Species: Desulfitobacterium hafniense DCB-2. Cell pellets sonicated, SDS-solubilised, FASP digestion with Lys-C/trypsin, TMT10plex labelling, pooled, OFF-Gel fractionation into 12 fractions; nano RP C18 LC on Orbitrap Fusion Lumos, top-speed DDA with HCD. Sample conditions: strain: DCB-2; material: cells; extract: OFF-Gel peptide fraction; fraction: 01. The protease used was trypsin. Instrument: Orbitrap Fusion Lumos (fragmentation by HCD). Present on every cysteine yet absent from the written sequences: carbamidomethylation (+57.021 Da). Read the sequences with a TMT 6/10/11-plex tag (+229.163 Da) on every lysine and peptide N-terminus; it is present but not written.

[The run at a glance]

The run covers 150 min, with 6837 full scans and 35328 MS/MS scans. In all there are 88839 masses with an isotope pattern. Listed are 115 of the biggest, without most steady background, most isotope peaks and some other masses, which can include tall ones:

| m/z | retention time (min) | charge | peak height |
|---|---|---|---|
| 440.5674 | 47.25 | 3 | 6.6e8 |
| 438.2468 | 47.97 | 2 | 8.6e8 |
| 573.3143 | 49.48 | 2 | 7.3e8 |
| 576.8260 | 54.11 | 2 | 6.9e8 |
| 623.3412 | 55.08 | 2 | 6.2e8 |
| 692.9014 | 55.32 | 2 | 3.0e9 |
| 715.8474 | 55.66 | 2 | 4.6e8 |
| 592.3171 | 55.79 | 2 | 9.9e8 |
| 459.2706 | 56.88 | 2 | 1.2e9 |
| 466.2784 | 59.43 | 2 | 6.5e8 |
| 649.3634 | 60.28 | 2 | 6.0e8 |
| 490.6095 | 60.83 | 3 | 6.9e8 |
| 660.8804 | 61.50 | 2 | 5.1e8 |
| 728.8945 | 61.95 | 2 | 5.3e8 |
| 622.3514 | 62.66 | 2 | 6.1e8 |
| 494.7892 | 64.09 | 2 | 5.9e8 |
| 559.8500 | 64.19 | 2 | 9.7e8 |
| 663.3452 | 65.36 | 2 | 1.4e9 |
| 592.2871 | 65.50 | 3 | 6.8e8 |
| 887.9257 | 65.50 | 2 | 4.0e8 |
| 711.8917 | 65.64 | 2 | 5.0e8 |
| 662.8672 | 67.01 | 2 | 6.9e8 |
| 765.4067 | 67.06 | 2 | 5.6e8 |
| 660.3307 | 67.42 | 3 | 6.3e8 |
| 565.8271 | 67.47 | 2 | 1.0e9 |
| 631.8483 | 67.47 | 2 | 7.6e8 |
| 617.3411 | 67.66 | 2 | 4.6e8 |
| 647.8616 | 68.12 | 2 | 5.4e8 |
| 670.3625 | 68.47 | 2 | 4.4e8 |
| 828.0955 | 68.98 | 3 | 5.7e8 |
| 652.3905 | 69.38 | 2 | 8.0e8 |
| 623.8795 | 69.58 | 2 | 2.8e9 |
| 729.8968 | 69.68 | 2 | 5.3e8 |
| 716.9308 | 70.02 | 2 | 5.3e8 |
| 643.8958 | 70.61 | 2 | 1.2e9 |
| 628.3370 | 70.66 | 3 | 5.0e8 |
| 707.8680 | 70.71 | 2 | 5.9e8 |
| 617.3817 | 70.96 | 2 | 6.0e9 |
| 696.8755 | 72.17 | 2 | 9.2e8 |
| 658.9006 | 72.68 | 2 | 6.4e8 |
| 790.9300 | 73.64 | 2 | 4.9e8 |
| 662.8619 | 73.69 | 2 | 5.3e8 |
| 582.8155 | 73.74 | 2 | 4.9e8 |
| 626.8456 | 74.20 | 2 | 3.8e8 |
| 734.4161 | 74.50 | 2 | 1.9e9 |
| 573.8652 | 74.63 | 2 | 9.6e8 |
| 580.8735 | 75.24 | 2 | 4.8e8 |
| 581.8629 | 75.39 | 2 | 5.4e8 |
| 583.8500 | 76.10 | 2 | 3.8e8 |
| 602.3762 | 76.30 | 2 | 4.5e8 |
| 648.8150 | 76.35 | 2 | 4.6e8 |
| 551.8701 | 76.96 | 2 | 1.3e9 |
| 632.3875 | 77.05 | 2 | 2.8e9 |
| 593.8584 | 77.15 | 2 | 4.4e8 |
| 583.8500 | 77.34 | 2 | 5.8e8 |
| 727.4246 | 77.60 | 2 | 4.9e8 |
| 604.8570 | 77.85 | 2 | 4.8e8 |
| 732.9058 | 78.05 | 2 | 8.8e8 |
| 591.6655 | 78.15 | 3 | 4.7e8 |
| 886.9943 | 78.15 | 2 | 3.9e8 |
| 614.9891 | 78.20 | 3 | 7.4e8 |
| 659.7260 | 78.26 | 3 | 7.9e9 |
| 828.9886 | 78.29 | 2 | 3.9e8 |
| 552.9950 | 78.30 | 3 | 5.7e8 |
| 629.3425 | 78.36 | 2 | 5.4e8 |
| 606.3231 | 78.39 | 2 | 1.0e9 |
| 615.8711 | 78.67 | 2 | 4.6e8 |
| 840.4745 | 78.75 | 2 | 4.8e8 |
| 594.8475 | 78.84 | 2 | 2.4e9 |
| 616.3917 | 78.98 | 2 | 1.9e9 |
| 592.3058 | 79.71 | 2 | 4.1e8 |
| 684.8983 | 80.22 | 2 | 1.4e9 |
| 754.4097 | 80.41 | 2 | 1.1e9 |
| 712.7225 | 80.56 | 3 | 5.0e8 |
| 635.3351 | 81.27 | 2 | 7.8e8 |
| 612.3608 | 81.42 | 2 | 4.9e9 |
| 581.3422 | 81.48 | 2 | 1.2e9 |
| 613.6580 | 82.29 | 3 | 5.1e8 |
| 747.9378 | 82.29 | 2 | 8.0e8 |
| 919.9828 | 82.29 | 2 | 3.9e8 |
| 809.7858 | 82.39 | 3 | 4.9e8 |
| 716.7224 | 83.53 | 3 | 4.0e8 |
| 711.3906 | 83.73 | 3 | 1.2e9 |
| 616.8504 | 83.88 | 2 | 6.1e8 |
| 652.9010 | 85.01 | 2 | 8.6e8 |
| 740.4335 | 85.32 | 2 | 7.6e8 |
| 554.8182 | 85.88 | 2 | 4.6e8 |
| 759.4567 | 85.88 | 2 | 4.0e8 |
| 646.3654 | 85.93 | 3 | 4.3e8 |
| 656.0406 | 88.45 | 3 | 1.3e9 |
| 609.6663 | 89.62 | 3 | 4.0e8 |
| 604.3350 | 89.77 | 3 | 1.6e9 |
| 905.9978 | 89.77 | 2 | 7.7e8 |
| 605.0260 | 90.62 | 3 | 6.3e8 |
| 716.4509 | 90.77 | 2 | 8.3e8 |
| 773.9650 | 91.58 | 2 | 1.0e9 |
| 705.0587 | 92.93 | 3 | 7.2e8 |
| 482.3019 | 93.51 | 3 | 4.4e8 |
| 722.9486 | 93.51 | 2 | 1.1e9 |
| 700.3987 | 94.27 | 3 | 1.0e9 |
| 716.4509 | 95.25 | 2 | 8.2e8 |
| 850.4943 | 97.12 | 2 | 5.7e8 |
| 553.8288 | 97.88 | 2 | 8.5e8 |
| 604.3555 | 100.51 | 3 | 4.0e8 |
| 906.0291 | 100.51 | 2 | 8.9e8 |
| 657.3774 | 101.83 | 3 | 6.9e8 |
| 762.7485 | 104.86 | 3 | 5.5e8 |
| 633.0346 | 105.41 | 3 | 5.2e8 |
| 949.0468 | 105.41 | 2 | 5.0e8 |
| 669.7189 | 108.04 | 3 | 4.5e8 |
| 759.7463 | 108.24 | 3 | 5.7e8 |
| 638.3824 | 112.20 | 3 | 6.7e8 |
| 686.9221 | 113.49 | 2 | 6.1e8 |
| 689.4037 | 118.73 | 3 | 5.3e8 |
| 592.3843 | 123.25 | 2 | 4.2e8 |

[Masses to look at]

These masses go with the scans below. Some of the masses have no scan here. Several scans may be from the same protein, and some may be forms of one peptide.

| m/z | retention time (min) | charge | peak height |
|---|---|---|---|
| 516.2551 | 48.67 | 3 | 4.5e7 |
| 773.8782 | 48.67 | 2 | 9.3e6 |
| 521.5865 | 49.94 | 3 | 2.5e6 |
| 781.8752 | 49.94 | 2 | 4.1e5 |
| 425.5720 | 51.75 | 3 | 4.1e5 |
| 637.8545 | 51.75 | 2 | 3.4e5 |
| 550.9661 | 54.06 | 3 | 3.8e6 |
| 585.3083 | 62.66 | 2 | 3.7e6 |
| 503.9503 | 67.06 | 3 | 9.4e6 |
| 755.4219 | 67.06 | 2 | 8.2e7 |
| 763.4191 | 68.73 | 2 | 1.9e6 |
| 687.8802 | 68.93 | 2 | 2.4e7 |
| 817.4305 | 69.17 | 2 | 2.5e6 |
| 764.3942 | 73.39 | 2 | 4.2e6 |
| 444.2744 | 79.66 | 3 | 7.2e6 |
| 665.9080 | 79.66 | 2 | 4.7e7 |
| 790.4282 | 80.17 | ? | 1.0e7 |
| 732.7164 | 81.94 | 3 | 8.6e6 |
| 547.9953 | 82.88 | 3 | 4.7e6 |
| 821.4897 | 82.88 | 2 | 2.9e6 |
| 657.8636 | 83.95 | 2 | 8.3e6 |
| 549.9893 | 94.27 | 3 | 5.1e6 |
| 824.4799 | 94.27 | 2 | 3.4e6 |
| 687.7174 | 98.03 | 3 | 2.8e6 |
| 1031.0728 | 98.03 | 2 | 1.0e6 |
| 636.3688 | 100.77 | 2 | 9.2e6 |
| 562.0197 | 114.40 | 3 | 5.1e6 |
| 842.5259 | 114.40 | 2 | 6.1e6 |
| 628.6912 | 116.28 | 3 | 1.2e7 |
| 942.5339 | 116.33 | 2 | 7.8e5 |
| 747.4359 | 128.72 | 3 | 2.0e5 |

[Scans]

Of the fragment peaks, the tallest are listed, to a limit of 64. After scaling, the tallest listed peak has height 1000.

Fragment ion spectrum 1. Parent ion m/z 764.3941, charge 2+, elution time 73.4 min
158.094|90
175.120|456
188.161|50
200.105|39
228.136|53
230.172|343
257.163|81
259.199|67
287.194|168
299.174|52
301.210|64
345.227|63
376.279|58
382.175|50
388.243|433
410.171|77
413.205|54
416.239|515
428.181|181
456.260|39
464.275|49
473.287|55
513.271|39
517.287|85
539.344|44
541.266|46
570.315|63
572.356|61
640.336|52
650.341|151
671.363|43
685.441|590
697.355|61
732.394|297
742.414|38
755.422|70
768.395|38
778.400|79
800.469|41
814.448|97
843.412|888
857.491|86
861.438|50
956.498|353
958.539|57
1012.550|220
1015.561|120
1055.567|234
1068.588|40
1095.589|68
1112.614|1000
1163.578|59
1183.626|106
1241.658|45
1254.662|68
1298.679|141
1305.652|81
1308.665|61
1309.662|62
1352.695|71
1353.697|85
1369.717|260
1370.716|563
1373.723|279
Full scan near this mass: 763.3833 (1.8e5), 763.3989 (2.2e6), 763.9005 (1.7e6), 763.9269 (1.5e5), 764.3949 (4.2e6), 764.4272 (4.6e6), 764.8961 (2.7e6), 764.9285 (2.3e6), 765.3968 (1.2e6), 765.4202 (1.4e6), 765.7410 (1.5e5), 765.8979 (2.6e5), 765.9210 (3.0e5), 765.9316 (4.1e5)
Peptide candidates:
* AYADQM[+15.9949]LSLDR, probability 0.55
* something unlisted, probability 0.45
From: Transcriptional regulator, ArsR family (Dhaf_0928, B8FYA4), if the peptide is right
Interpreted peaks:
158.094 y1-NH3
175.120 y1
230.172 whole tag
301.210 b1
464.275 b2
650.341 b4
732.394 precursor-CH4SO++
778.400 b5
814.448 y7-CH4SO
861.438 b6-CH4SO
1163.578 y10-CH4SO
Apparently also in the isolation window: GEPGTGDIVQAVR (2+, m/z 764.43): y3 345.227, b2 416.239, y4 473.287, b4 570.315, y5 572.356, b5 671.363, y6 685.441, y7 800.469, b7 843.412, y8 857.491, b8 956.498, y9 958.539, y10 1015.561, b9 1055.567, y11 1112.614, b10 1183.626, y12 1241.658, b11 1254.662

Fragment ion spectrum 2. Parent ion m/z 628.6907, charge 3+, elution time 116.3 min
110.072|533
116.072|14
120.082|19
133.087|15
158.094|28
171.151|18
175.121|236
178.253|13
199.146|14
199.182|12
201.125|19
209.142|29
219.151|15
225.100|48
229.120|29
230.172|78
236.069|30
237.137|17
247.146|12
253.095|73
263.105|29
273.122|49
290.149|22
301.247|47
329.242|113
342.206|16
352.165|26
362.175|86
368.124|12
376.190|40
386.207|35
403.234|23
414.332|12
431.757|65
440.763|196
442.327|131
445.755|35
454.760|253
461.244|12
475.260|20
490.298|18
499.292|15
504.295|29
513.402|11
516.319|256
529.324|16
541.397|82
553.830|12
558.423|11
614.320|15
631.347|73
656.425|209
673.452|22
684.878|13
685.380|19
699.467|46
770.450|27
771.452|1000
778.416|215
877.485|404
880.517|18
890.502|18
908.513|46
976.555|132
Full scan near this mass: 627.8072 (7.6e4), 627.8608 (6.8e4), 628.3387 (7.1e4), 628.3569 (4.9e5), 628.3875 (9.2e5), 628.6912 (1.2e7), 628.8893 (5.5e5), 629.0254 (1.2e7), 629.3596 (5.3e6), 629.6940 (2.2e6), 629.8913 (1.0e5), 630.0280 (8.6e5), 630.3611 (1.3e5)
Peptide candidates:
* VLVDDHVVFDLLDR, probability 0.99
From: ATPase (Dhaf_3829, B8FRT5)
Interpreted peaks:
110.072 imm. H
120.082 imm. F
158.094 y1-NH3
171.151 int VV-CO
175.121 y1
199.146 int VV
201.125 int DL-CO
209.142 int HV-CO
219.151 int VF-CO
225.100 int DH-CO
229.120 int DL
230.172 whole tag
237.137 int HV
247.146 int VF
253.095 int DH
263.105 int FD
273.122 y2-NH3
290.149 y2
301.247 a1
329.242 b1
342.206 int DLL
352.165 int DHV
362.175 int VFD
368.124 int DDH
376.190 int FDL
386.207 y3-NH3
403.234 y3
414.332 a2
442.327 b2
445.755 b6-H2O++
454.760 b6++
461.244 int VVFD
475.260 int VFDL
499.292 y4-NH3
504.295 b7++
513.402 a3
516.319 y4
541.397 b3
553.830 b8++
614.320 y5-NH3
631.347 y5
656.425 b4
684.878 b10++
685.380 b10++ M+1
771.452 b5
778.416 y6
877.485 y7
880.517 a6
890.502 b6-H2O
908.513 b6
976.555 y8

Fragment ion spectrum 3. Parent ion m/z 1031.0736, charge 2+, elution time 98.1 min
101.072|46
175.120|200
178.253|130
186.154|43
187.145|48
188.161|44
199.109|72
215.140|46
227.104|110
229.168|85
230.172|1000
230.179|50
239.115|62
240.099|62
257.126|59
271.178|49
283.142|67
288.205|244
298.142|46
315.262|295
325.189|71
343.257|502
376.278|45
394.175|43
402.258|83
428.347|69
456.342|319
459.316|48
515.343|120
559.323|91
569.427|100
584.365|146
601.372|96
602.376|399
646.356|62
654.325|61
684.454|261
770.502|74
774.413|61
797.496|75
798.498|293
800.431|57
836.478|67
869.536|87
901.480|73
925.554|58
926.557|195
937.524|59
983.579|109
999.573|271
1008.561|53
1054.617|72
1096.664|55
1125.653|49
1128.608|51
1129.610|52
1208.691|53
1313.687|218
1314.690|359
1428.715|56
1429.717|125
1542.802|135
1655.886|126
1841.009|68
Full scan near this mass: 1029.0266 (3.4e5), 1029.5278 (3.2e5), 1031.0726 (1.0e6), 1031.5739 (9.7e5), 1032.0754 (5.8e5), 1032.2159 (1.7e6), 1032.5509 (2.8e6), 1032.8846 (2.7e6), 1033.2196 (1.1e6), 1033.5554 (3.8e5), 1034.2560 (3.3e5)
Peptide candidates:
* IIIDGQNLTAM[+15.9949]SAAELR, probability 0.99
From: a variant or close relative of Methionine import ATP-binding protein MetN (metN, Q24QI5)
Interpreted peaks:
101.072 imm. Q
175.120 y1
230.172 whole tag
271.178 y2-NH3
288.205 y2
315.262 a1
343.257 b1
428.347 a2
456.342 b2
559.323 y5
569.427 b3
646.356 y6
684.454 b4
800.431 y8-CH4SO
869.536 b6
901.480 y9-CH4SO
983.579 b7
1096.664 b8
1128.608 y11-CH4SO
1129.610 y11-CH4SO M+1
1313.687 y13-CH4SO
1428.715 y14-CH4SO

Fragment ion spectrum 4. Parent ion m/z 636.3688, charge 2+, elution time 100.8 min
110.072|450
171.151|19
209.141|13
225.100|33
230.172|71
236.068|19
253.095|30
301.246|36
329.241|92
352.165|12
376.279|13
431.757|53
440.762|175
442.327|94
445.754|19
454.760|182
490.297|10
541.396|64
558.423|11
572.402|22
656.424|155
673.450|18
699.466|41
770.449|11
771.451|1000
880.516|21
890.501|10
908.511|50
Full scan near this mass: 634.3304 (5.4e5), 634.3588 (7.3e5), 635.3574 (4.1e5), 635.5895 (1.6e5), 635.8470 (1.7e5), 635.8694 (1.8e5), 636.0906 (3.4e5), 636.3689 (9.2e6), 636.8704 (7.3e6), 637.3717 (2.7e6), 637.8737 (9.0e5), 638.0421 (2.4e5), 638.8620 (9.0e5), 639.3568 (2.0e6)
Against scan 2, the neutral mass is about 612.33 Da lighter. Shared peaks include that scan's b1, b2, b3, b4, b5, b6 and b6++.
Peptide candidates:
* VLVDDHVVF, probability 0.98
From: ATPase (Dhaf_3829, B8FRT5)
Interpreted peaks:
110.072 imm. H
225.100 int DH-CO
230.172 whole tag
253.095 int DH
301.246 a1
329.241 b1
352.165 int DHV
442.327 b2
445.754 b6-H2O++
454.760 b6++
541.396 b3
656.424 b4
771.451 b5
880.516 a6
890.501 b6-H2O
908.511 b6

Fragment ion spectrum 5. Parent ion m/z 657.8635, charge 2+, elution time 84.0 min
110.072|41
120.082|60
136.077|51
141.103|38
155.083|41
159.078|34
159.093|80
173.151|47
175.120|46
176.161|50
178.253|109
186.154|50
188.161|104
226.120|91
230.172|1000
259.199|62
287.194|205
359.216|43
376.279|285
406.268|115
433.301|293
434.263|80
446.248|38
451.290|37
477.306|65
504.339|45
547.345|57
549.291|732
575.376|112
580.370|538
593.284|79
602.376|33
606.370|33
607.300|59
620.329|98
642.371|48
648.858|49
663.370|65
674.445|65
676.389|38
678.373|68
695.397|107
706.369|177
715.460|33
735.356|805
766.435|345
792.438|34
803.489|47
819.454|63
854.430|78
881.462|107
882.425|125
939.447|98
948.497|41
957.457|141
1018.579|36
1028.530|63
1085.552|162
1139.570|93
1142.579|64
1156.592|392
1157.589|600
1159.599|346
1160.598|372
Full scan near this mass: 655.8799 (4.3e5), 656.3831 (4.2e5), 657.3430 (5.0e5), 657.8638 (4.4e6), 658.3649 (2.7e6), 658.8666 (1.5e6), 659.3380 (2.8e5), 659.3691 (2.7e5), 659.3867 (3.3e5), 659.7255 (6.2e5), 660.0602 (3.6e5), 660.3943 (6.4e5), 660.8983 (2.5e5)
Peptide candidates:
* GFDADFGK, probability 0.99
From: Fumarate reductase/succinate dehydrogenase flavoprotein domain protein (Dhaf_1103, B8FZT9)
Interpreted peaks:
120.082 imm. F
230.172 whole tag
259.199 a1
287.194 b1
376.279 y1
406.268 a2
433.301 y2
434.263 b2
549.291 b3
580.370 y3
620.329 b4
648.858 precursor-H2O++
678.373 y4-NH3
695.397 y4
735.356 b5
766.435 y5
854.430 a6
881.462 y6
882.425 b6
939.447 b7
1028.530 y7

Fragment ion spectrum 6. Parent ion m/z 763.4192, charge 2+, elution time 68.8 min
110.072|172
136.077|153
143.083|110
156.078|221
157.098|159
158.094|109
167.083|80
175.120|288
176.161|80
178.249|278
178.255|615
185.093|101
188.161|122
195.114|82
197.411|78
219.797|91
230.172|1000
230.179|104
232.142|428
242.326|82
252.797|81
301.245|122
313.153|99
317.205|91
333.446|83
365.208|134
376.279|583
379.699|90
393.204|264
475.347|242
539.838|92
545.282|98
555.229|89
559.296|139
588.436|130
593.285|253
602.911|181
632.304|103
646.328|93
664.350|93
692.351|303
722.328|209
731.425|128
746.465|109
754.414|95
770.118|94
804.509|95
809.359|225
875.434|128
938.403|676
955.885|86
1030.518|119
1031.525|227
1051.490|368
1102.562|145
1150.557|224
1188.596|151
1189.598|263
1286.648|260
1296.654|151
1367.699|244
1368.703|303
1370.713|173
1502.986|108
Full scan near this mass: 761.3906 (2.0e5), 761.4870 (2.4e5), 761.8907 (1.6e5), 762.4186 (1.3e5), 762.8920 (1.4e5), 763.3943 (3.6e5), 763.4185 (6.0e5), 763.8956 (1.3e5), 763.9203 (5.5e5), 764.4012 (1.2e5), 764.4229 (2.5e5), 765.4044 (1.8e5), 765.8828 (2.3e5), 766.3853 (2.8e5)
Peptide candidates:
* M[+31.9898]AEESEIVK, probability 0.90
From: ATPase (Dhaf_3829, B8FRT5)
Interpreted peaks:
230.172 whole tag
365.208 a1
376.279 y1
393.204 b1
475.347 y2
588.436 y3
593.285 b3
722.328 b4
754.414 precursor-H2O++
804.509 y5
809.359 b5
938.403 b6
1051.490 b7
1150.557 b8

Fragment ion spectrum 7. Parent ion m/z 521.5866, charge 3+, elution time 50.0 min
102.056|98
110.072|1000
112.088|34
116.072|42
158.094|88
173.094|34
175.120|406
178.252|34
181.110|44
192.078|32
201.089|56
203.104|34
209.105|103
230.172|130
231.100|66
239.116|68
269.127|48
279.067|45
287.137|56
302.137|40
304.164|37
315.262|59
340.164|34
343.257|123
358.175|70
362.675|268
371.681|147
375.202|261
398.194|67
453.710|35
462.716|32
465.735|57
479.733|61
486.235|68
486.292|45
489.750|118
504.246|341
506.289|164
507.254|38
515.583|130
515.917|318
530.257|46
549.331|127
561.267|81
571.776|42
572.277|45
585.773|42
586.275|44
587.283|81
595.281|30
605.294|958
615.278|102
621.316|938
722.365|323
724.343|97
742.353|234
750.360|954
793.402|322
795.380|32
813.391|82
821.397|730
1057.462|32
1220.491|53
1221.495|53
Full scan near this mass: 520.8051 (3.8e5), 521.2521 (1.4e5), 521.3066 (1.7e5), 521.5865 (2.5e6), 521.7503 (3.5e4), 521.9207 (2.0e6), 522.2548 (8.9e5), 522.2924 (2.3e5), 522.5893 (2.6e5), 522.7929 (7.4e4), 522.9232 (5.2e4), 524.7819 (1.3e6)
Peptide candidates:
* IM[+31.9898]DEAHTEAER, probability 0.90
From: ATPase (Dhaf_3829, B8FRT5)
Interpreted peaks:
102.056 imm. E
110.072 imm. H
112.088 imm. R-NH3
158.094 y1-NH3
173.094 int EA-CO
175.120 y1
181.110 int AH-CO
201.089 int EA
203.104 int TE-CO
209.105 int AH
230.172 whole tag
231.100 int TE
239.116 int HT
279.067 int M[+31.9898]D
287.137 y2-NH3
302.137 int TEA
304.164 y2
315.262 a1
343.257 b1
358.175 y3-NH3
362.675 y6-H2O++
371.681 y6++
375.202 y3
398.194 y7-H2O++
462.716 y8-H2O++
479.733 b6++
486.235 y4-H2O
504.246 y4
506.289 b2
515.583 precursor-H2O+++
530.257 b7++
585.773 b8-H2O++
586.275 b8-H2O++ M+1
587.283 y5-H2O
605.294 y5
621.316 b3
722.365 a4
724.343 y6-H2O
742.353 y6
750.360 b4
793.402 a5
795.380 y7-H2O
813.391 y7
821.397 b5
1057.462 y9
1220.491 y10
1221.495 y10 M+1

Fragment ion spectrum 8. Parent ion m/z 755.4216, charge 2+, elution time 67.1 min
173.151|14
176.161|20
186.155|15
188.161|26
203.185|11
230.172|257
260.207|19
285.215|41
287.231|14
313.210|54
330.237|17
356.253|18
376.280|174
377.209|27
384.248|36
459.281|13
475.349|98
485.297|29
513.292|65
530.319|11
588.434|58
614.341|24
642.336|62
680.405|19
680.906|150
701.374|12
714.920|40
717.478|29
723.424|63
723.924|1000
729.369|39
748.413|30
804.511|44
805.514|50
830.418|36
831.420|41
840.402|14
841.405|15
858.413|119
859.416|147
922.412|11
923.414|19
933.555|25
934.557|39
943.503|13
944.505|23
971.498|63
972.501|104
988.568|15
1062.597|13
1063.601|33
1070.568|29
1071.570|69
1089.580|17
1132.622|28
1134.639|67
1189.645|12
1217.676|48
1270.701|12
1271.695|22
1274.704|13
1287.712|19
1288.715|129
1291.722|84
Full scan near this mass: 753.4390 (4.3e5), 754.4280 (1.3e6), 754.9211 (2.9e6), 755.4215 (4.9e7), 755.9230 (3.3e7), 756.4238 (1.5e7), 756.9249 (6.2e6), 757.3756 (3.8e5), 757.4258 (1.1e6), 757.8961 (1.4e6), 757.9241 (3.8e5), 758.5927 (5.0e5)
Relative to scan 6, this peptide measures about 16.00 Da lighter. Shared peaks include scan 6's y1, y2, y3 and y5. Moved by the same mass: that scan's b1 to 377.209, b6 to 922.412.
Peptide candidates:
* M[+15.9949]AEESEIVK, probability 0.90
From: ATPase (Dhaf_3829, B8FRT5)
Interpreted peaks:
230.172 whole tag
376.280 y1
377.209 b1
384.248 b2-CH4SO
475.349 y2
513.292 b3-CH4SO
588.434 y3
642.336 b4-CH4SO
717.478 y4
723.424 precursor-CH4SO++
729.369 b5-CH4SO
804.511 y5
858.413 b6-CH4SO
922.412 b6
933.555 y6
971.498 b7-CH4SO
1062.597 y7
1070.568 b8-CH4SO

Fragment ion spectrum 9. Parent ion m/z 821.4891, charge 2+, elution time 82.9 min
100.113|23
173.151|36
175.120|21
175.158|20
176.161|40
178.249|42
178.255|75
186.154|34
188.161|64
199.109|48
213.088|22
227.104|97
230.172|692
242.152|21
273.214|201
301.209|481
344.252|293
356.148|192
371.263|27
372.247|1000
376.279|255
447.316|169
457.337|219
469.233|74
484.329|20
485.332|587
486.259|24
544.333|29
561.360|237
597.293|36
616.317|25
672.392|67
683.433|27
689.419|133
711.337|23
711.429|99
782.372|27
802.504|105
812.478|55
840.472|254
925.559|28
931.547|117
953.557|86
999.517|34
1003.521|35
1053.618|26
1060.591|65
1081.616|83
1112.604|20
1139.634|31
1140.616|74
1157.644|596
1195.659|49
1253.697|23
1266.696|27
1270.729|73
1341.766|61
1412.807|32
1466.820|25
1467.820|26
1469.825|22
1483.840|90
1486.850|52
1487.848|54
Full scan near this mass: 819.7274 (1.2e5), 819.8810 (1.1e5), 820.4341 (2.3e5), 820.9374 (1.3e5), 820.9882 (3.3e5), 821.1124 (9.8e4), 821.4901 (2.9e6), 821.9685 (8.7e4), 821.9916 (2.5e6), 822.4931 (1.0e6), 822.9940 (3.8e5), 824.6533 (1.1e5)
Peptide candidates:
* AALPEELQNAK, probability 0.99
From: ATPase (Dhaf_3829, B8FRT5)
Interpreted peaks:
199.109 int PE-CO
227.104 int PE
230.172 whole tag
242.152 int LQ
273.214 a1
301.209 b1
344.252 a2
356.148 int PEE
372.247 b2
376.279 y1
447.316 y2
457.337 a3
469.233 int LPEE
485.332 b3
544.333 y3-NH3
561.360 y3
597.293 int PEELQ
672.392 y4-NH3
683.433 a5
689.419 y4
711.337 int PEELQN
711.429 b5
802.504 y5
812.478 precursor-H2O++
840.472 b6
925.559 a7
931.547 y6
953.557 b7
1053.618 a8
1060.591 y7
1081.616 b8
1139.634 y8-H2O
1140.616 y8-NH3
1157.644 y8
1195.659 b9
1253.697 y9-NH3
1266.696 b10
1270.729 y9
1341.766 y10

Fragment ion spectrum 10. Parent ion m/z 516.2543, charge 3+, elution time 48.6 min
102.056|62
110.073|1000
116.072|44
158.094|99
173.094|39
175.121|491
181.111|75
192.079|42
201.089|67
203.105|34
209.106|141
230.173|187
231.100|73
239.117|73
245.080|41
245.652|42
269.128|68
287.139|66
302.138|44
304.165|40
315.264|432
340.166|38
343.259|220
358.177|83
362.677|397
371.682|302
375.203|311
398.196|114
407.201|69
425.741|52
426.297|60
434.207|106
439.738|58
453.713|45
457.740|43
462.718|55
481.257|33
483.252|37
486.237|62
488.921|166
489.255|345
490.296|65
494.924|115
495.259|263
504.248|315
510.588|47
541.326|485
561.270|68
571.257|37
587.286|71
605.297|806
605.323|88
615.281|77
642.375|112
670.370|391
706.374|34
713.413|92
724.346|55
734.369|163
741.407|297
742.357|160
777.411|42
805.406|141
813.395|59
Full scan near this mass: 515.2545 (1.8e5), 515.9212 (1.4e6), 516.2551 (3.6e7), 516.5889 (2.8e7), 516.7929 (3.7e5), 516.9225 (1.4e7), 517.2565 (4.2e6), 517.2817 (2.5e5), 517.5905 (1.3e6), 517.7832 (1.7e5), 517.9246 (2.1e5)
Against scan 7, this peptide measures about 16.00 Da lighter. The peaks in common include scan 7's y1, y2, y3, y4, y5, y6, y6++ and y7. Shifted by that mass: scan 7's b2 to 490.296, b3 to 605.323, b4 to 734.369, b5 to 805.406.
Peptide candidates:
* IM[+15.9949]DEAHTEAER, probability 0.99
From: ATPase (Dhaf_3829, B8FRT5)
Interpreted peaks:
102.056 imm. E
110.073 imm. H
158.094 y1-NH3
173.094 int EA-CO
175.121 y1
181.111 int AH-CO
201.089 int EA
203.105 int TE-CO
209.106 int AH
230.173 whole tag
231.100 int TE
239.117 int HT
245.080 int DE
287.139 y2-NH3
302.138 int TEA
304.165 y2
315.264 a1
343.259 b1
358.177 y3-NH3
362.677 y6-H2O++
371.682 y6++
375.203 y3
398.196 y7-H2O++
407.201 y7++
426.297 b2-CH4SO
462.718 y8-H2O++
486.237 y4-H2O
490.296 b2
494.924 precursor-CH4SO+++
504.248 y4
541.326 b3-CH4SO
587.286 y5-H2O
605.297 y5
605.323 b3
670.370 b4-CH4SO
706.374 a4
724.346 y6-H2O
734.369 b4
741.407 b5-CH4SO
742.357 y6
777.411 a5
805.406 b5
813.395 y7

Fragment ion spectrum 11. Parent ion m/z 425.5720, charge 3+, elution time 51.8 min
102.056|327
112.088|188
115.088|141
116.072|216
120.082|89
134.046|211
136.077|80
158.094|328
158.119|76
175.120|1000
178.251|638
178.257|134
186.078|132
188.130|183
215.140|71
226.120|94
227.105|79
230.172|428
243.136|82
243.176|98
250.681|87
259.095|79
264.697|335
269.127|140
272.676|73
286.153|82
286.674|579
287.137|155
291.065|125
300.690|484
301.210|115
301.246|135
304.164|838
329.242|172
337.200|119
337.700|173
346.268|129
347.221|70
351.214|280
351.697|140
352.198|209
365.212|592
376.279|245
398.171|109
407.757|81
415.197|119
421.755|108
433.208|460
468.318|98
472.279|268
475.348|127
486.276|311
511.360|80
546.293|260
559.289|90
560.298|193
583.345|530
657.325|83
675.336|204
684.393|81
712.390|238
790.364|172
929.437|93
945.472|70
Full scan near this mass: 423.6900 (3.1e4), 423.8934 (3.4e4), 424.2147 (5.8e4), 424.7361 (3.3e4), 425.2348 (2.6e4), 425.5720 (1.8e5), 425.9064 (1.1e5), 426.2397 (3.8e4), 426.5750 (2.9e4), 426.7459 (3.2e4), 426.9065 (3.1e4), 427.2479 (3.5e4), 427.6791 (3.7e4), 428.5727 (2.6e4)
Peptide candidates:
* VRDEIEER, probability 0.99
From: Arsenate reductase (arsC, B8G153)
Interpreted peaks:
102.056 imm. E
112.088 imm. R-NH3
158.094 y1-NH3
175.120 y1
215.140 int EI-CO
230.172 whole tag
243.136 int EI
243.176 b2++
259.095 int EE
286.153 y2-H2O
287.137 y2-NH3
300.690 b3++
301.246 a1
304.164 y2
329.242 b1
365.212 b4++
415.197 y3-H2O
421.755 b5++
433.208 y3
468.318 b2-NH3
486.276 b6++
546.293 y4
583.345 b3-NH3
657.325 y5-H2O
675.336 y5
712.390 b4-NH3
790.364 y6
929.437 y7-NH3

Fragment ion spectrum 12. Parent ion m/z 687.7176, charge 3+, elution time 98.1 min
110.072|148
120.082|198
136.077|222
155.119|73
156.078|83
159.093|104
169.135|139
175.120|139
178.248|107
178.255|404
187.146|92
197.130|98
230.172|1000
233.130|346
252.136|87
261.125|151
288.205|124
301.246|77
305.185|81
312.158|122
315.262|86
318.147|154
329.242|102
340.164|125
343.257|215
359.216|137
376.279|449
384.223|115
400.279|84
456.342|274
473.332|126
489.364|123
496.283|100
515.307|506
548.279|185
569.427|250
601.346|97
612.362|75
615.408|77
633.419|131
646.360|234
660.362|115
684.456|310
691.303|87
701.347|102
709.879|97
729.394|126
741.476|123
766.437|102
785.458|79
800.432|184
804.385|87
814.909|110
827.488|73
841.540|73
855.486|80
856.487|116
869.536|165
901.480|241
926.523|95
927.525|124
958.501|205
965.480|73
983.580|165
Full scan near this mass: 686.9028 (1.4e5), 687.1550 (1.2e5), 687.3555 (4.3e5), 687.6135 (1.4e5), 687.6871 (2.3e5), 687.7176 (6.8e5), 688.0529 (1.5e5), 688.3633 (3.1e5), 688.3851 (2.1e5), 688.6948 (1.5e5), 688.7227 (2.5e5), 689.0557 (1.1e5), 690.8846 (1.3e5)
The same neutral mass as scan 3, at another charge and at about the same time. Shared peaks include scan 3's b2, b3, b4, b6, b7, y1, y2 and y6.
Peptide candidates:
* IIIDGQNLTAM[+15.9949]SAAELR, probability 0.99
From: a variant or close relative of Methionine import ATP-binding protein MetN (metN, Q24QI5)
Interpreted peaks:
175.120 y1
230.172 whole tag
288.205 y2
315.262 a1
343.257 b1
456.342 b2
569.427 b3
646.360 y6
684.456 b4
729.394 y7-CH4SO
741.476 b5
800.432 y8-CH4SO
841.540 a6
869.536 b6
901.480 y9-CH4SO
965.480 y9
983.580 b7

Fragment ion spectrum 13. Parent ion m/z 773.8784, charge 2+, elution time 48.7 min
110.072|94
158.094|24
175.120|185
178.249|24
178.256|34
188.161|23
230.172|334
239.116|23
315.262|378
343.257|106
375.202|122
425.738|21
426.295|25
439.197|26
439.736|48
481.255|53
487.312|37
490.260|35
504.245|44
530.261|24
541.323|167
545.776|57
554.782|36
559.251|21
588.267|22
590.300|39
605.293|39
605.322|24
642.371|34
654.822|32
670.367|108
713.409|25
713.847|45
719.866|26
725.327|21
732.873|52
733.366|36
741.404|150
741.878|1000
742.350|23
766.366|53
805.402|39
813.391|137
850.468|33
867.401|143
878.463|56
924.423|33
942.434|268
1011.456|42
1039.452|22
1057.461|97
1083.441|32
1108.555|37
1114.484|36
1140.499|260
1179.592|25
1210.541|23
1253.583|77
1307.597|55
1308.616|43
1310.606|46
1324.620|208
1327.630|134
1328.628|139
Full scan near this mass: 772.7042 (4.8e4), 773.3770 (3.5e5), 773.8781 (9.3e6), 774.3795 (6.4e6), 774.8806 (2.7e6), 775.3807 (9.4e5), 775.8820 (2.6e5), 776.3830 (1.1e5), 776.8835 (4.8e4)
Same neutral mass as scan 10, in a different charge state and at about the same time. Shared peaks include that scan's b3, b5, y1, y3, y4, y5, y6 and y7.
Peptide candidates:
* IM[+15.9949]DEAHTEAER, probability 0.99
From: ATPase (Dhaf_3829, B8FRT5)
Interpreted peaks:
110.072 imm. H
158.094 y1-NH3
175.120 y1
230.172 whole tag
315.262 a1
343.257 b1
375.202 y3
426.295 b2-CH4SO
439.197 int EAHT
504.245 y4
541.323 b3-CH4SO
588.267 y5-NH3
605.293 y5
605.322 b3
670.367 b4-CH4SO
725.327 y6-NH3
741.404 b5-CH4SO
741.878 precursor-CH4SO++
742.350 y6
805.402 b5
813.391 y7
878.463 b6-CH4SO
924.423 y8-H2O
942.434 y8
1039.452 y9-H2O
1057.461 y9
1108.555 b8-CH4SO
1140.499 y10-CH4SO
1179.592 b9-CH4SO

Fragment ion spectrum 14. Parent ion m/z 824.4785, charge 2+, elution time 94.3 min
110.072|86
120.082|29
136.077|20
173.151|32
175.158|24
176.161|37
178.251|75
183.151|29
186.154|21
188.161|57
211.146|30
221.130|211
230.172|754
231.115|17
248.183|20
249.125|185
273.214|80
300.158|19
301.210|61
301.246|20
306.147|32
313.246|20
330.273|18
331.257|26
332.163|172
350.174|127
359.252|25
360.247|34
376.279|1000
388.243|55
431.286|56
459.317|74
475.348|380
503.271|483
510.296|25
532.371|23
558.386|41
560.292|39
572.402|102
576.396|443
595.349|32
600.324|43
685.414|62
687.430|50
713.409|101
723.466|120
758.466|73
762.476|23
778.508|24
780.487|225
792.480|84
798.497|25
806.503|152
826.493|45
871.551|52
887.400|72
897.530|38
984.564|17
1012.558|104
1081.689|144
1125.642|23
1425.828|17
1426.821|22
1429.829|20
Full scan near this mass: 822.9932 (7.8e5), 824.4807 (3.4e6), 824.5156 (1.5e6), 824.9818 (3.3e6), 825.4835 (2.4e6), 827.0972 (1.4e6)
Peptide candidates:
* ASDPIIADLM[+15.9949]K, probability 0.99
From: Methionine import ATP-binding protein MetN (metN, Q24QI5)
Interpreted peaks:
230.172 whole tag
273.214 a1
300.158 int IAD
301.210 b1
359.252 y1-NH3
360.247 a2
376.279 y1
388.243 b2
459.317 y2-CH4SO
503.271 b3
510.296 int PIIAD
572.402 y3-CH4SO
600.324 b4
685.414 a5
687.430 y4-CH4SO
713.409 b5
758.466 y5-CH4SO
792.480 precursor-CH4SO++
798.497 a6
826.493 b6
871.551 y6-CH4SO
897.530 b7
984.564 a8
1012.558 b8
1081.689 y8-CH4SO
1125.642 b9

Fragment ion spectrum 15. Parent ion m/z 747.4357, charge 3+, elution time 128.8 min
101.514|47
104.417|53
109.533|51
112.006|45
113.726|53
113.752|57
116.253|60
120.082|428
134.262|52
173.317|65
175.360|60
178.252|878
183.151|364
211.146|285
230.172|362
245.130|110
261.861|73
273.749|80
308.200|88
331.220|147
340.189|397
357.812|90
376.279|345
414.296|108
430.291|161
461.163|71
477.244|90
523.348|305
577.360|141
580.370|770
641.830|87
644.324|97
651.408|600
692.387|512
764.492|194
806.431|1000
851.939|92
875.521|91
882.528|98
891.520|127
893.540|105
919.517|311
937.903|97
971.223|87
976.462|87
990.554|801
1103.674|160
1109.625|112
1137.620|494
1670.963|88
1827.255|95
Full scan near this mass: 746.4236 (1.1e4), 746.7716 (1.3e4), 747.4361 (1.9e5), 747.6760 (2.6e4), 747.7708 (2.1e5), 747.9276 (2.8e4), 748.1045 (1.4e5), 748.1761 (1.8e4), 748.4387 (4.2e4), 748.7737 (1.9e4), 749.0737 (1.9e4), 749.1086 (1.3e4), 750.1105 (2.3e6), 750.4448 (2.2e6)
Peptide candidates:
* TVFDNIAFPLEIAGFK, probability 0.99
From: Methionine import ATP-binding protein MetN (metN, Q24QI5)
Interpreted peaks:
120.082 imm. F
183.151 int PL-CO
211.146 int PL
230.172 whole tag
245.130 int FP
331.220 b1
340.189 int PLE
376.279 y1
430.291 b2
523.348 y2
577.360 b3
580.370 y3
651.408 y4
692.387 b4
764.492 y5
806.431 b5
875.521 y6-H2O
891.520 a6
893.540 y6
919.517 b6
990.554 b7
1103.674 y8
1109.625 a8
1137.620 b8

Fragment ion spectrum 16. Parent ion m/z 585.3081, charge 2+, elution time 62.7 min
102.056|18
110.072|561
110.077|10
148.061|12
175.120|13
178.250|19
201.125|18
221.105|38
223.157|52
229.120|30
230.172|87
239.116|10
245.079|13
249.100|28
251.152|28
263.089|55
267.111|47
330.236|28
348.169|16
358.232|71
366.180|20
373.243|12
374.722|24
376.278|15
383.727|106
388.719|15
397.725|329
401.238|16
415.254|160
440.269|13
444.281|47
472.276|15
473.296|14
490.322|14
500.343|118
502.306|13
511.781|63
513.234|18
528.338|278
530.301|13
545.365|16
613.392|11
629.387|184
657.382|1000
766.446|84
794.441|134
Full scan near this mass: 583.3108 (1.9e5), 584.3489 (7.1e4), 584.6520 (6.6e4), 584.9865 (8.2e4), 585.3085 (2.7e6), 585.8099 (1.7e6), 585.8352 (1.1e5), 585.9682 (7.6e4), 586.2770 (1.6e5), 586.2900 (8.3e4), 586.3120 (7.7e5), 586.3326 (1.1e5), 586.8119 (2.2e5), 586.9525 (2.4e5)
Peptide candidates:
* QGLEHIDE, probability 0.99
From: Transcriptional regulator, ArsR family (Dhaf_0928, B8FYA4)
Interpreted peaks:
102.056 imm. E
110.072 imm. H
148.061 y1
201.125 int ID-CO
223.157 int HI-CO
229.120 int ID
230.172 whole tag
239.116 int EH-CO
245.079 y2-H2O
249.100 int EH-H2O
251.152 int HI
263.089 y2
267.111 int EH
330.236 a1
358.232 b1
366.180 int HID
388.719 b5-H2O++
397.725 b5++
415.254 b2
500.343 a3
511.781 b7++
513.234 y4
528.338 b3
629.387 a4
657.382 b4
766.446 a5
794.441 b5

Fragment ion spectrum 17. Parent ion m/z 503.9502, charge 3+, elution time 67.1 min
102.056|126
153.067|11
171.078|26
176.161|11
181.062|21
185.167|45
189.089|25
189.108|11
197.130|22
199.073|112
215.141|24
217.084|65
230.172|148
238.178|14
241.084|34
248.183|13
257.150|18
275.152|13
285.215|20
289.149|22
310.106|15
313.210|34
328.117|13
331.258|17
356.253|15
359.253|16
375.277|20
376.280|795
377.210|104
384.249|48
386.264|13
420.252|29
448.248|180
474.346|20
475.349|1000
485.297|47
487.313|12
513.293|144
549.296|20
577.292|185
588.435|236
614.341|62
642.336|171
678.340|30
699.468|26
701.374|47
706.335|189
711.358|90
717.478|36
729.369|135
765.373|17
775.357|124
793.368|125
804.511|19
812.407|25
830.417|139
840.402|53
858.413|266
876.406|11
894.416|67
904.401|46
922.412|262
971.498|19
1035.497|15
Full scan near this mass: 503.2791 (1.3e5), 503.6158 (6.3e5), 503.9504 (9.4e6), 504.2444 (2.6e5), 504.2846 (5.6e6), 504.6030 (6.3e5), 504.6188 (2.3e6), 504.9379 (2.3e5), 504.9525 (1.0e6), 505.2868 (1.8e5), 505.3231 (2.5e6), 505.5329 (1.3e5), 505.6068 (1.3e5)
Same neutral mass as scan 8, in a different charge state and at about the same time. The peaks in common include scan 8's b1, b6, y1, y2, y3, y4 and y5.
Peptide candidates:
* M[+15.9949]AEESEIVK, probability 0.99
From: ATPase (Dhaf_3829, B8FRT5)
Interpreted peaks:
102.056 imm. E
189.089 int ES-CO
199.073 int ES-H2O
217.084 int ES
230.172 whole tag
238.178 y2++
359.253 y1-NH3
376.280 y1
377.210 b1
384.249 b2-CH4SO
420.252 a2
448.248 b2
475.349 y2
513.293 b3-CH4SO
549.296 a3
577.292 b3
588.435 y3
642.336 b4-CH4SO
678.340 a4
699.468 y4-H2O
706.335 b4
717.478 y4
729.369 b5-CH4SO
765.373 a5
775.357 b5-H2O
793.368 b5
804.511 y5
858.413 b6-CH4SO
894.416 a6
904.401 b6-H2O
922.412 b6
971.498 b7-CH4SO
1035.497 b7

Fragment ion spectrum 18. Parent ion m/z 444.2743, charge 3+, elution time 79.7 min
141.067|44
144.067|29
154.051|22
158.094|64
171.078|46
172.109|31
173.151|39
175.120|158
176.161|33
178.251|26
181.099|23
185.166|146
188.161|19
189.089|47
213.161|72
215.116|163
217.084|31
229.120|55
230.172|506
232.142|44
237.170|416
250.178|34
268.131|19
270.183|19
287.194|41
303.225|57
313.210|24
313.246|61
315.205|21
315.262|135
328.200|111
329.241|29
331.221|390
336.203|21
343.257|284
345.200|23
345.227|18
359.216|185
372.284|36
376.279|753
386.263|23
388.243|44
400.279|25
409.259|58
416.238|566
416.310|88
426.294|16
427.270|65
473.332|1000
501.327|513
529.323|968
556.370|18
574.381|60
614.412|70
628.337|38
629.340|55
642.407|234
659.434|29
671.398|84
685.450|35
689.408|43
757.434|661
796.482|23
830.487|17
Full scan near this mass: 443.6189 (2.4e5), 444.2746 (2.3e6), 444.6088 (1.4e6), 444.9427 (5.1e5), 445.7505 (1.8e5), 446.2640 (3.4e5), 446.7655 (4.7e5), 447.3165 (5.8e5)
Peptide candidates:
* EGLLDTPK, probability 0.99
From: GTP cyclohydrolase 1 (folE, B8FYT0)
Interpreted peaks:
189.089 int DT-CO
217.084 int DT
229.120 int LD
230.172 whole tag
237.170 y2++
331.221 a1
336.203 y4-H2O++
359.216 b1
376.279 y1
388.243 a2
416.238 b2
473.332 y2
501.327 a3
529.323 b3
556.370 y3-H2O
574.381 y3
614.412 a4
642.407 b4
671.398 y4-H2O
689.408 y4
757.434 b5

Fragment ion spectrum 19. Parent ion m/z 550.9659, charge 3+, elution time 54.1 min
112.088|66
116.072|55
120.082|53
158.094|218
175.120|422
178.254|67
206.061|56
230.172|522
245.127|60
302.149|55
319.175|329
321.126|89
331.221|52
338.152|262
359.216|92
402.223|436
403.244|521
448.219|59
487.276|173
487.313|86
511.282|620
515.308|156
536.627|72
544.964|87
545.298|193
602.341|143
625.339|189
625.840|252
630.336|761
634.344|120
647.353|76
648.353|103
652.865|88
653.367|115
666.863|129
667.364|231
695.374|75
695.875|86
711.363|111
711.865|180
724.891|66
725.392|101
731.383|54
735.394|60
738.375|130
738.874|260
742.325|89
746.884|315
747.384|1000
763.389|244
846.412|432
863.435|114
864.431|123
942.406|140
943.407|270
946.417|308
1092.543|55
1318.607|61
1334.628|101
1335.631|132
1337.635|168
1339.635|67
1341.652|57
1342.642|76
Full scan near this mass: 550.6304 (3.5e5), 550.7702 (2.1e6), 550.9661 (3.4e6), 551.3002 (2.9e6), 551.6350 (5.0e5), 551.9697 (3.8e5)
Peptide candidates:
* GDLDTDKEGSR, probability 0.99
From: SAF domain protein (Dhaf_3274, B8G2E2)
Interpreted peaks:
112.088 imm. R-NH3
158.094 y1-NH3
175.120 y1
230.172 whole tag
245.127 y2-NH3
302.149 y3-NH3
319.175 y3
402.223 b2
403.244 y5++
448.219 y4
487.313 a3
511.282 y7++
515.308 b3
544.964 precursor-H2O+++
602.341 b7++
625.339 y9++
625.840 y9++ M+1
630.336 b4
666.863 b8++
695.374 b9++
695.875 b9++ M+1
731.383 b5
846.412 b6

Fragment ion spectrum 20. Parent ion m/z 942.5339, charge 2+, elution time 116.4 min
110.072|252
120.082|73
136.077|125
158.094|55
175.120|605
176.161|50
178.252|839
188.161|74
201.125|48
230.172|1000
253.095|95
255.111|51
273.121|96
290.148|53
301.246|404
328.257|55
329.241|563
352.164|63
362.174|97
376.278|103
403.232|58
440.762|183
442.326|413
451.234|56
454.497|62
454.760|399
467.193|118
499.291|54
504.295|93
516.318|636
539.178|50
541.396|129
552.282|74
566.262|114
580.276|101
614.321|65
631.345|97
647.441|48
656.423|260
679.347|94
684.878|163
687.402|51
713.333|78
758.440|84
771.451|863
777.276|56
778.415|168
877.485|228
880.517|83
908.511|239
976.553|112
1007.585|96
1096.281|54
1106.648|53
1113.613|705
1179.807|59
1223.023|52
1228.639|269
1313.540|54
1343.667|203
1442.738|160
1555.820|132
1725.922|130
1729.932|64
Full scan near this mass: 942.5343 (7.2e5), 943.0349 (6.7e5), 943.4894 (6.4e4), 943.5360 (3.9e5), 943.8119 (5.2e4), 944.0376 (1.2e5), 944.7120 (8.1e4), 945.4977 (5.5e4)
The same neutral mass as scan 2, in a different charge state and at about the same time. Shared peaks include that scan's y1, y2, y3, y4, y5, y6, y7 and y8.
Peptide candidates:
* VLVDDHVVFDLLDR, probability 0.99
From: ATPase (Dhaf_3829, B8FRT5)
Interpreted peaks:
110.072 imm. H
120.082 imm. F
158.094 y1-NH3
175.120 y1
230.172 whole tag
253.095 int DH
273.121 y2-NH3
290.148 y2
301.246 a1
329.241 b1
352.164 int DHV
362.174 int VFD
403.232 y3
442.326 b2
451.234 int DHVV
467.193 int VDDH
499.291 y4-NH3
504.295 b7++
516.318 y4
541.396 b3
614.321 y5-NH3
631.345 y5
656.423 b4
684.878 b10++
771.451 b5
778.415 y6
877.485 y7
880.517 a6
908.511 b6
976.553 y8
1007.585 b7
1106.648 b8
1113.613 y9
1228.639 y10
1343.667 y11
1442.738 y12
1555.820 y13

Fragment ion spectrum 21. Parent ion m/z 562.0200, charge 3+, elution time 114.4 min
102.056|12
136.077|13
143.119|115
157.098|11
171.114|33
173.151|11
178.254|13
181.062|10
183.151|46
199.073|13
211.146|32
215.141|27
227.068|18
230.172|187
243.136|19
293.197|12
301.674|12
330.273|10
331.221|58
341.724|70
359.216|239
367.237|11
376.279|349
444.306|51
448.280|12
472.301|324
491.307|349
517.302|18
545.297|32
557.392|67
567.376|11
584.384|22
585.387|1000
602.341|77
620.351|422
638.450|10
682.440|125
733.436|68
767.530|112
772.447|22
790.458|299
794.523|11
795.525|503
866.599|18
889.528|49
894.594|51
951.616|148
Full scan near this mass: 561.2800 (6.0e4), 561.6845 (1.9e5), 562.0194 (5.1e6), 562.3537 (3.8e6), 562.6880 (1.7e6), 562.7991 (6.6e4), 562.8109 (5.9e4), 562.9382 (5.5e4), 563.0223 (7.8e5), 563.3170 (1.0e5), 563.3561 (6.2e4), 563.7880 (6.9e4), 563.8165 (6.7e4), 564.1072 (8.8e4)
Peptide candidates:
* ELLPLVGLEDK, probability 0.99
From: Methionine import ATP-binding protein MetN (metN, Q24QI5)
Interpreted peaks:
102.056 imm. E
143.119 int GL-CO
157.098 int VG
171.114 int GL
183.151 int LP-CO
211.146 int LP
215.141 int LE-CO
230.172 whole tag
243.136 int LE
301.674 y3-H2O++
331.221 a1
359.216 b1
367.237 int PLVG
376.279 y1
444.306 a2
472.301 b2
491.307 y2
557.392 a3
567.376 b3-H2O
585.387 b3
602.341 y3-H2O
620.351 y3
682.440 b4
733.436 y4
767.530 a5
772.447 y5-H2O
790.458 y5
795.525 b5
866.599 a6
889.528 y6
894.594 b6
951.616 b7

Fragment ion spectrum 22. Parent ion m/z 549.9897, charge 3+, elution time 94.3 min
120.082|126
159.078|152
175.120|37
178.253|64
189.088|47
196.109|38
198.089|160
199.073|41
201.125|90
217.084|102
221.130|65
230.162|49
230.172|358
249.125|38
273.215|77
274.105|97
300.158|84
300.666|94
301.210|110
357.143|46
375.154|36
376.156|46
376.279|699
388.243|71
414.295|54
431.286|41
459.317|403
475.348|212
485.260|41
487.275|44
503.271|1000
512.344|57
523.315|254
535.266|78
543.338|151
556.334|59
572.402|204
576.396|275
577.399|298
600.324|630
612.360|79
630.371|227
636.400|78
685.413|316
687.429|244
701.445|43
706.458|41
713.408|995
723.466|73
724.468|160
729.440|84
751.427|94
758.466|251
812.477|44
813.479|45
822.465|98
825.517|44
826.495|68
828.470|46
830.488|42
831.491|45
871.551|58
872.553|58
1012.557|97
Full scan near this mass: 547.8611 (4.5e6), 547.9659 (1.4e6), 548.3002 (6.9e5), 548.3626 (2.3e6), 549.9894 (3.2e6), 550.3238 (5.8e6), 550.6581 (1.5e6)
The same neutral mass as scan 14, at another charge and at about the same time. Shared peaks include scan 14's b1, b2, b3, b4, b5, b6, b8 and y1.
Peptide candidates:
* ASDPIIADLM[+15.9949]K, probability 0.99
From: Methionine import ATP-binding protein MetN (metN, Q24QI5)
Interpreted peaks:
230.172 whole tag
273.215 a1
300.158 int IAD
301.210 b1
376.156 int DLM[+15.9949]
376.279 y1
388.243 b2
459.317 y2-CH4SO
485.260 b3-H2O
503.271 b3
523.315 y2
572.402 y3-CH4SO
600.324 b4
636.400 y3
685.413 a5
687.429 y4-CH4SO
713.408 b5
751.427 y4
758.466 y5-CH4SO
822.465 y5
826.495 b6
871.551 y6-CH4SO
872.553 y6-CH4SO M+1
1012.557 b8

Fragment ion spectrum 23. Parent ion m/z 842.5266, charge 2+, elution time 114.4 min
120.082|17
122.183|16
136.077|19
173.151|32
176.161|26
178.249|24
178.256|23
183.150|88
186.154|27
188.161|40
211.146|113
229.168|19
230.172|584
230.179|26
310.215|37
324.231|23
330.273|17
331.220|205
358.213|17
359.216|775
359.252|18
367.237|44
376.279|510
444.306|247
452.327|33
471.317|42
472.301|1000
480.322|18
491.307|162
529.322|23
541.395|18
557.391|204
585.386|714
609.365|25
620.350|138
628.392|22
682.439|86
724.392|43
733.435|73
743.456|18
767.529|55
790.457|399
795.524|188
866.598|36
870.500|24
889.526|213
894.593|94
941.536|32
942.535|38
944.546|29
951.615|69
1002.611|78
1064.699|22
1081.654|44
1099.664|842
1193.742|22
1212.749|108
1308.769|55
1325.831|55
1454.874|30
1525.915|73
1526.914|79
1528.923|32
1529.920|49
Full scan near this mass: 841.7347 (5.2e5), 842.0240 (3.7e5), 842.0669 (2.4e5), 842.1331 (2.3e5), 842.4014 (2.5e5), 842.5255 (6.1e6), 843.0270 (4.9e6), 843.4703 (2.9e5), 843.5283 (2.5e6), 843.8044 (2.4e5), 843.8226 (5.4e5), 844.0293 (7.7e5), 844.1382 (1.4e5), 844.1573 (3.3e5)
The same neutral mass as scan 21, in a different charge state and at about the same time. Recurring here: that scan's b6, b7, y1, y2, y3, y4, y5 and y6.
Peptide candidates:
* ELLPLVGLEDK, probability 0.99
From: Methionine import ATP-binding protein MetN (metN, Q24QI5)
Interpreted peaks:
183.150 int LP-CO
211.146 int LP
230.172 whole tag
310.215 int PLV
324.231 int LLP
331.220 a1
359.216 b1
359.252 y1-NH3
367.237 int PLVG
376.279 y1
444.306 a2
472.301 b2
480.322 int PLVGL
491.307 y2
557.391 a3
585.386 b3
609.365 int PLVGLE
620.350 y3
682.439 b4
733.435 y4
767.529 a5
790.457 y5
795.524 b5
866.598 a6
889.526 y6
894.593 b6
951.615 b7
1002.611 y7
1064.699 b8
1081.654 y8-H2O
1099.664 y8
1193.742 b9
1212.749 y9
1308.769 b10
1325.831 y10

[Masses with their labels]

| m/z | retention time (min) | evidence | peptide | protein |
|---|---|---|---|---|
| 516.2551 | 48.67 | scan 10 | IM[+15.9949]DEAHTEAER | ATPase (B8FRT5) |
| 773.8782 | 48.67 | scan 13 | IM[+15.9949]DEAHTEAER | ATPase (B8FRT5) |
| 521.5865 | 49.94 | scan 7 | IM[+31.9898]DEAHTEAER | ATPase (B8FRT5) |
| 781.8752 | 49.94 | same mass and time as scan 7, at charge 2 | IM[+31.9898]DEAHTEAER | ATPase (B8FRT5) |
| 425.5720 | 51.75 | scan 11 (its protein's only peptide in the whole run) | VRDEIEER | arsC (rests on one peptide) |
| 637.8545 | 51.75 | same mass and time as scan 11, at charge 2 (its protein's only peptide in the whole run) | VRDEIEER | arsC (rests on one peptide) |
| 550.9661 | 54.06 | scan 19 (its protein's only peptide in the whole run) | GDLDTDKEGSR | SAF domain protein (B8G2E2) (rests on one peptide) |
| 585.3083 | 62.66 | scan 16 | QGLEHIDE | Transcriptional regulator, ArsR family (B8FYA4) |
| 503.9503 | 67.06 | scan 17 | M[+15.9949]AEESEIVK | ATPase (B8FRT5) |
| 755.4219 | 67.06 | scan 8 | M[+15.9949]AEESEIVK | ATPase (B8FRT5) |
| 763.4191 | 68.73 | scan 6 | M[+31.9898]AEESEIVK | ATPase (B8FRT5) |
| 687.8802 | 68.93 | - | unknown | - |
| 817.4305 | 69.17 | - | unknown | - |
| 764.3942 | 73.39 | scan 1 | AYADQM[+15.9949]LSLDR (uncertain) | Transcriptional regulator, ArsR family (B8FYA4), if the peptide is right |
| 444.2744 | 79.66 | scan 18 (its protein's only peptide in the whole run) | EGLLDTPK | folE (rests on one peptide) |
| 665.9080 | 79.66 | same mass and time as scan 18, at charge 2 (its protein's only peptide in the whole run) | EGLLDTPK | folE (rests on one peptide) |
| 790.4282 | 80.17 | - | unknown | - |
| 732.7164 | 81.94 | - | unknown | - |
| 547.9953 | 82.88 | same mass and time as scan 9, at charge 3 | AALPEELQNAK | ATPase (B8FRT5) |
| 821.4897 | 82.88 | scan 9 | AALPEELQNAK | ATPase (B8FRT5) |
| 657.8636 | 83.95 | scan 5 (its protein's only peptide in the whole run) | GFDADFGK | Fumarate reductase/succinate dehydrogenase flavoprotein domain protein (B8FZT9) (rests on one peptide) |
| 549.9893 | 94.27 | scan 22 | ASDPIIADLM[+15.9949]K | metN |
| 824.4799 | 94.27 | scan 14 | ASDPIIADLM[+15.9949]K | metN |
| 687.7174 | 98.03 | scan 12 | IIIDGQNLTAM[+15.9949]SAAELR | a variant or close relative of metN |
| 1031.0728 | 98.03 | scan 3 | IIIDGQNLTAM[+15.9949]SAAELR | a variant or close relative of metN |
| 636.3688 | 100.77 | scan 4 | VLVDDHVVF | ATPase (B8FRT5) |
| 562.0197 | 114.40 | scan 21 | ELLPLVGLEDK | metN |
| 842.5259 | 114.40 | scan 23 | ELLPLVGLEDK | metN |
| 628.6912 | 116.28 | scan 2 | VLVDDHVVFDLLDR | ATPase (B8FRT5) |
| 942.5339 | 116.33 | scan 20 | VLVDDHVVFDLLDR | ATPase (B8FRT5) |
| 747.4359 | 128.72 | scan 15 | TVFDNIAFPLEIAGFK | metN |

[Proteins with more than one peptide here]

- Scans 2, 4, 6, 7, 8, 9, 10, 13, 17 and 20: 5 peptides of ATPase (Dhaf_3829, B8FRT5). These scans cover residues 36-49, 52-62, 71-81 and 93-101 of its 177 residues.
- Scans 3, 12, 14, 15, 21, 22 and 23: 4 peptides of Methionine import ATP-binding protein MetN (metN, Q24QI5) or of its close relatives.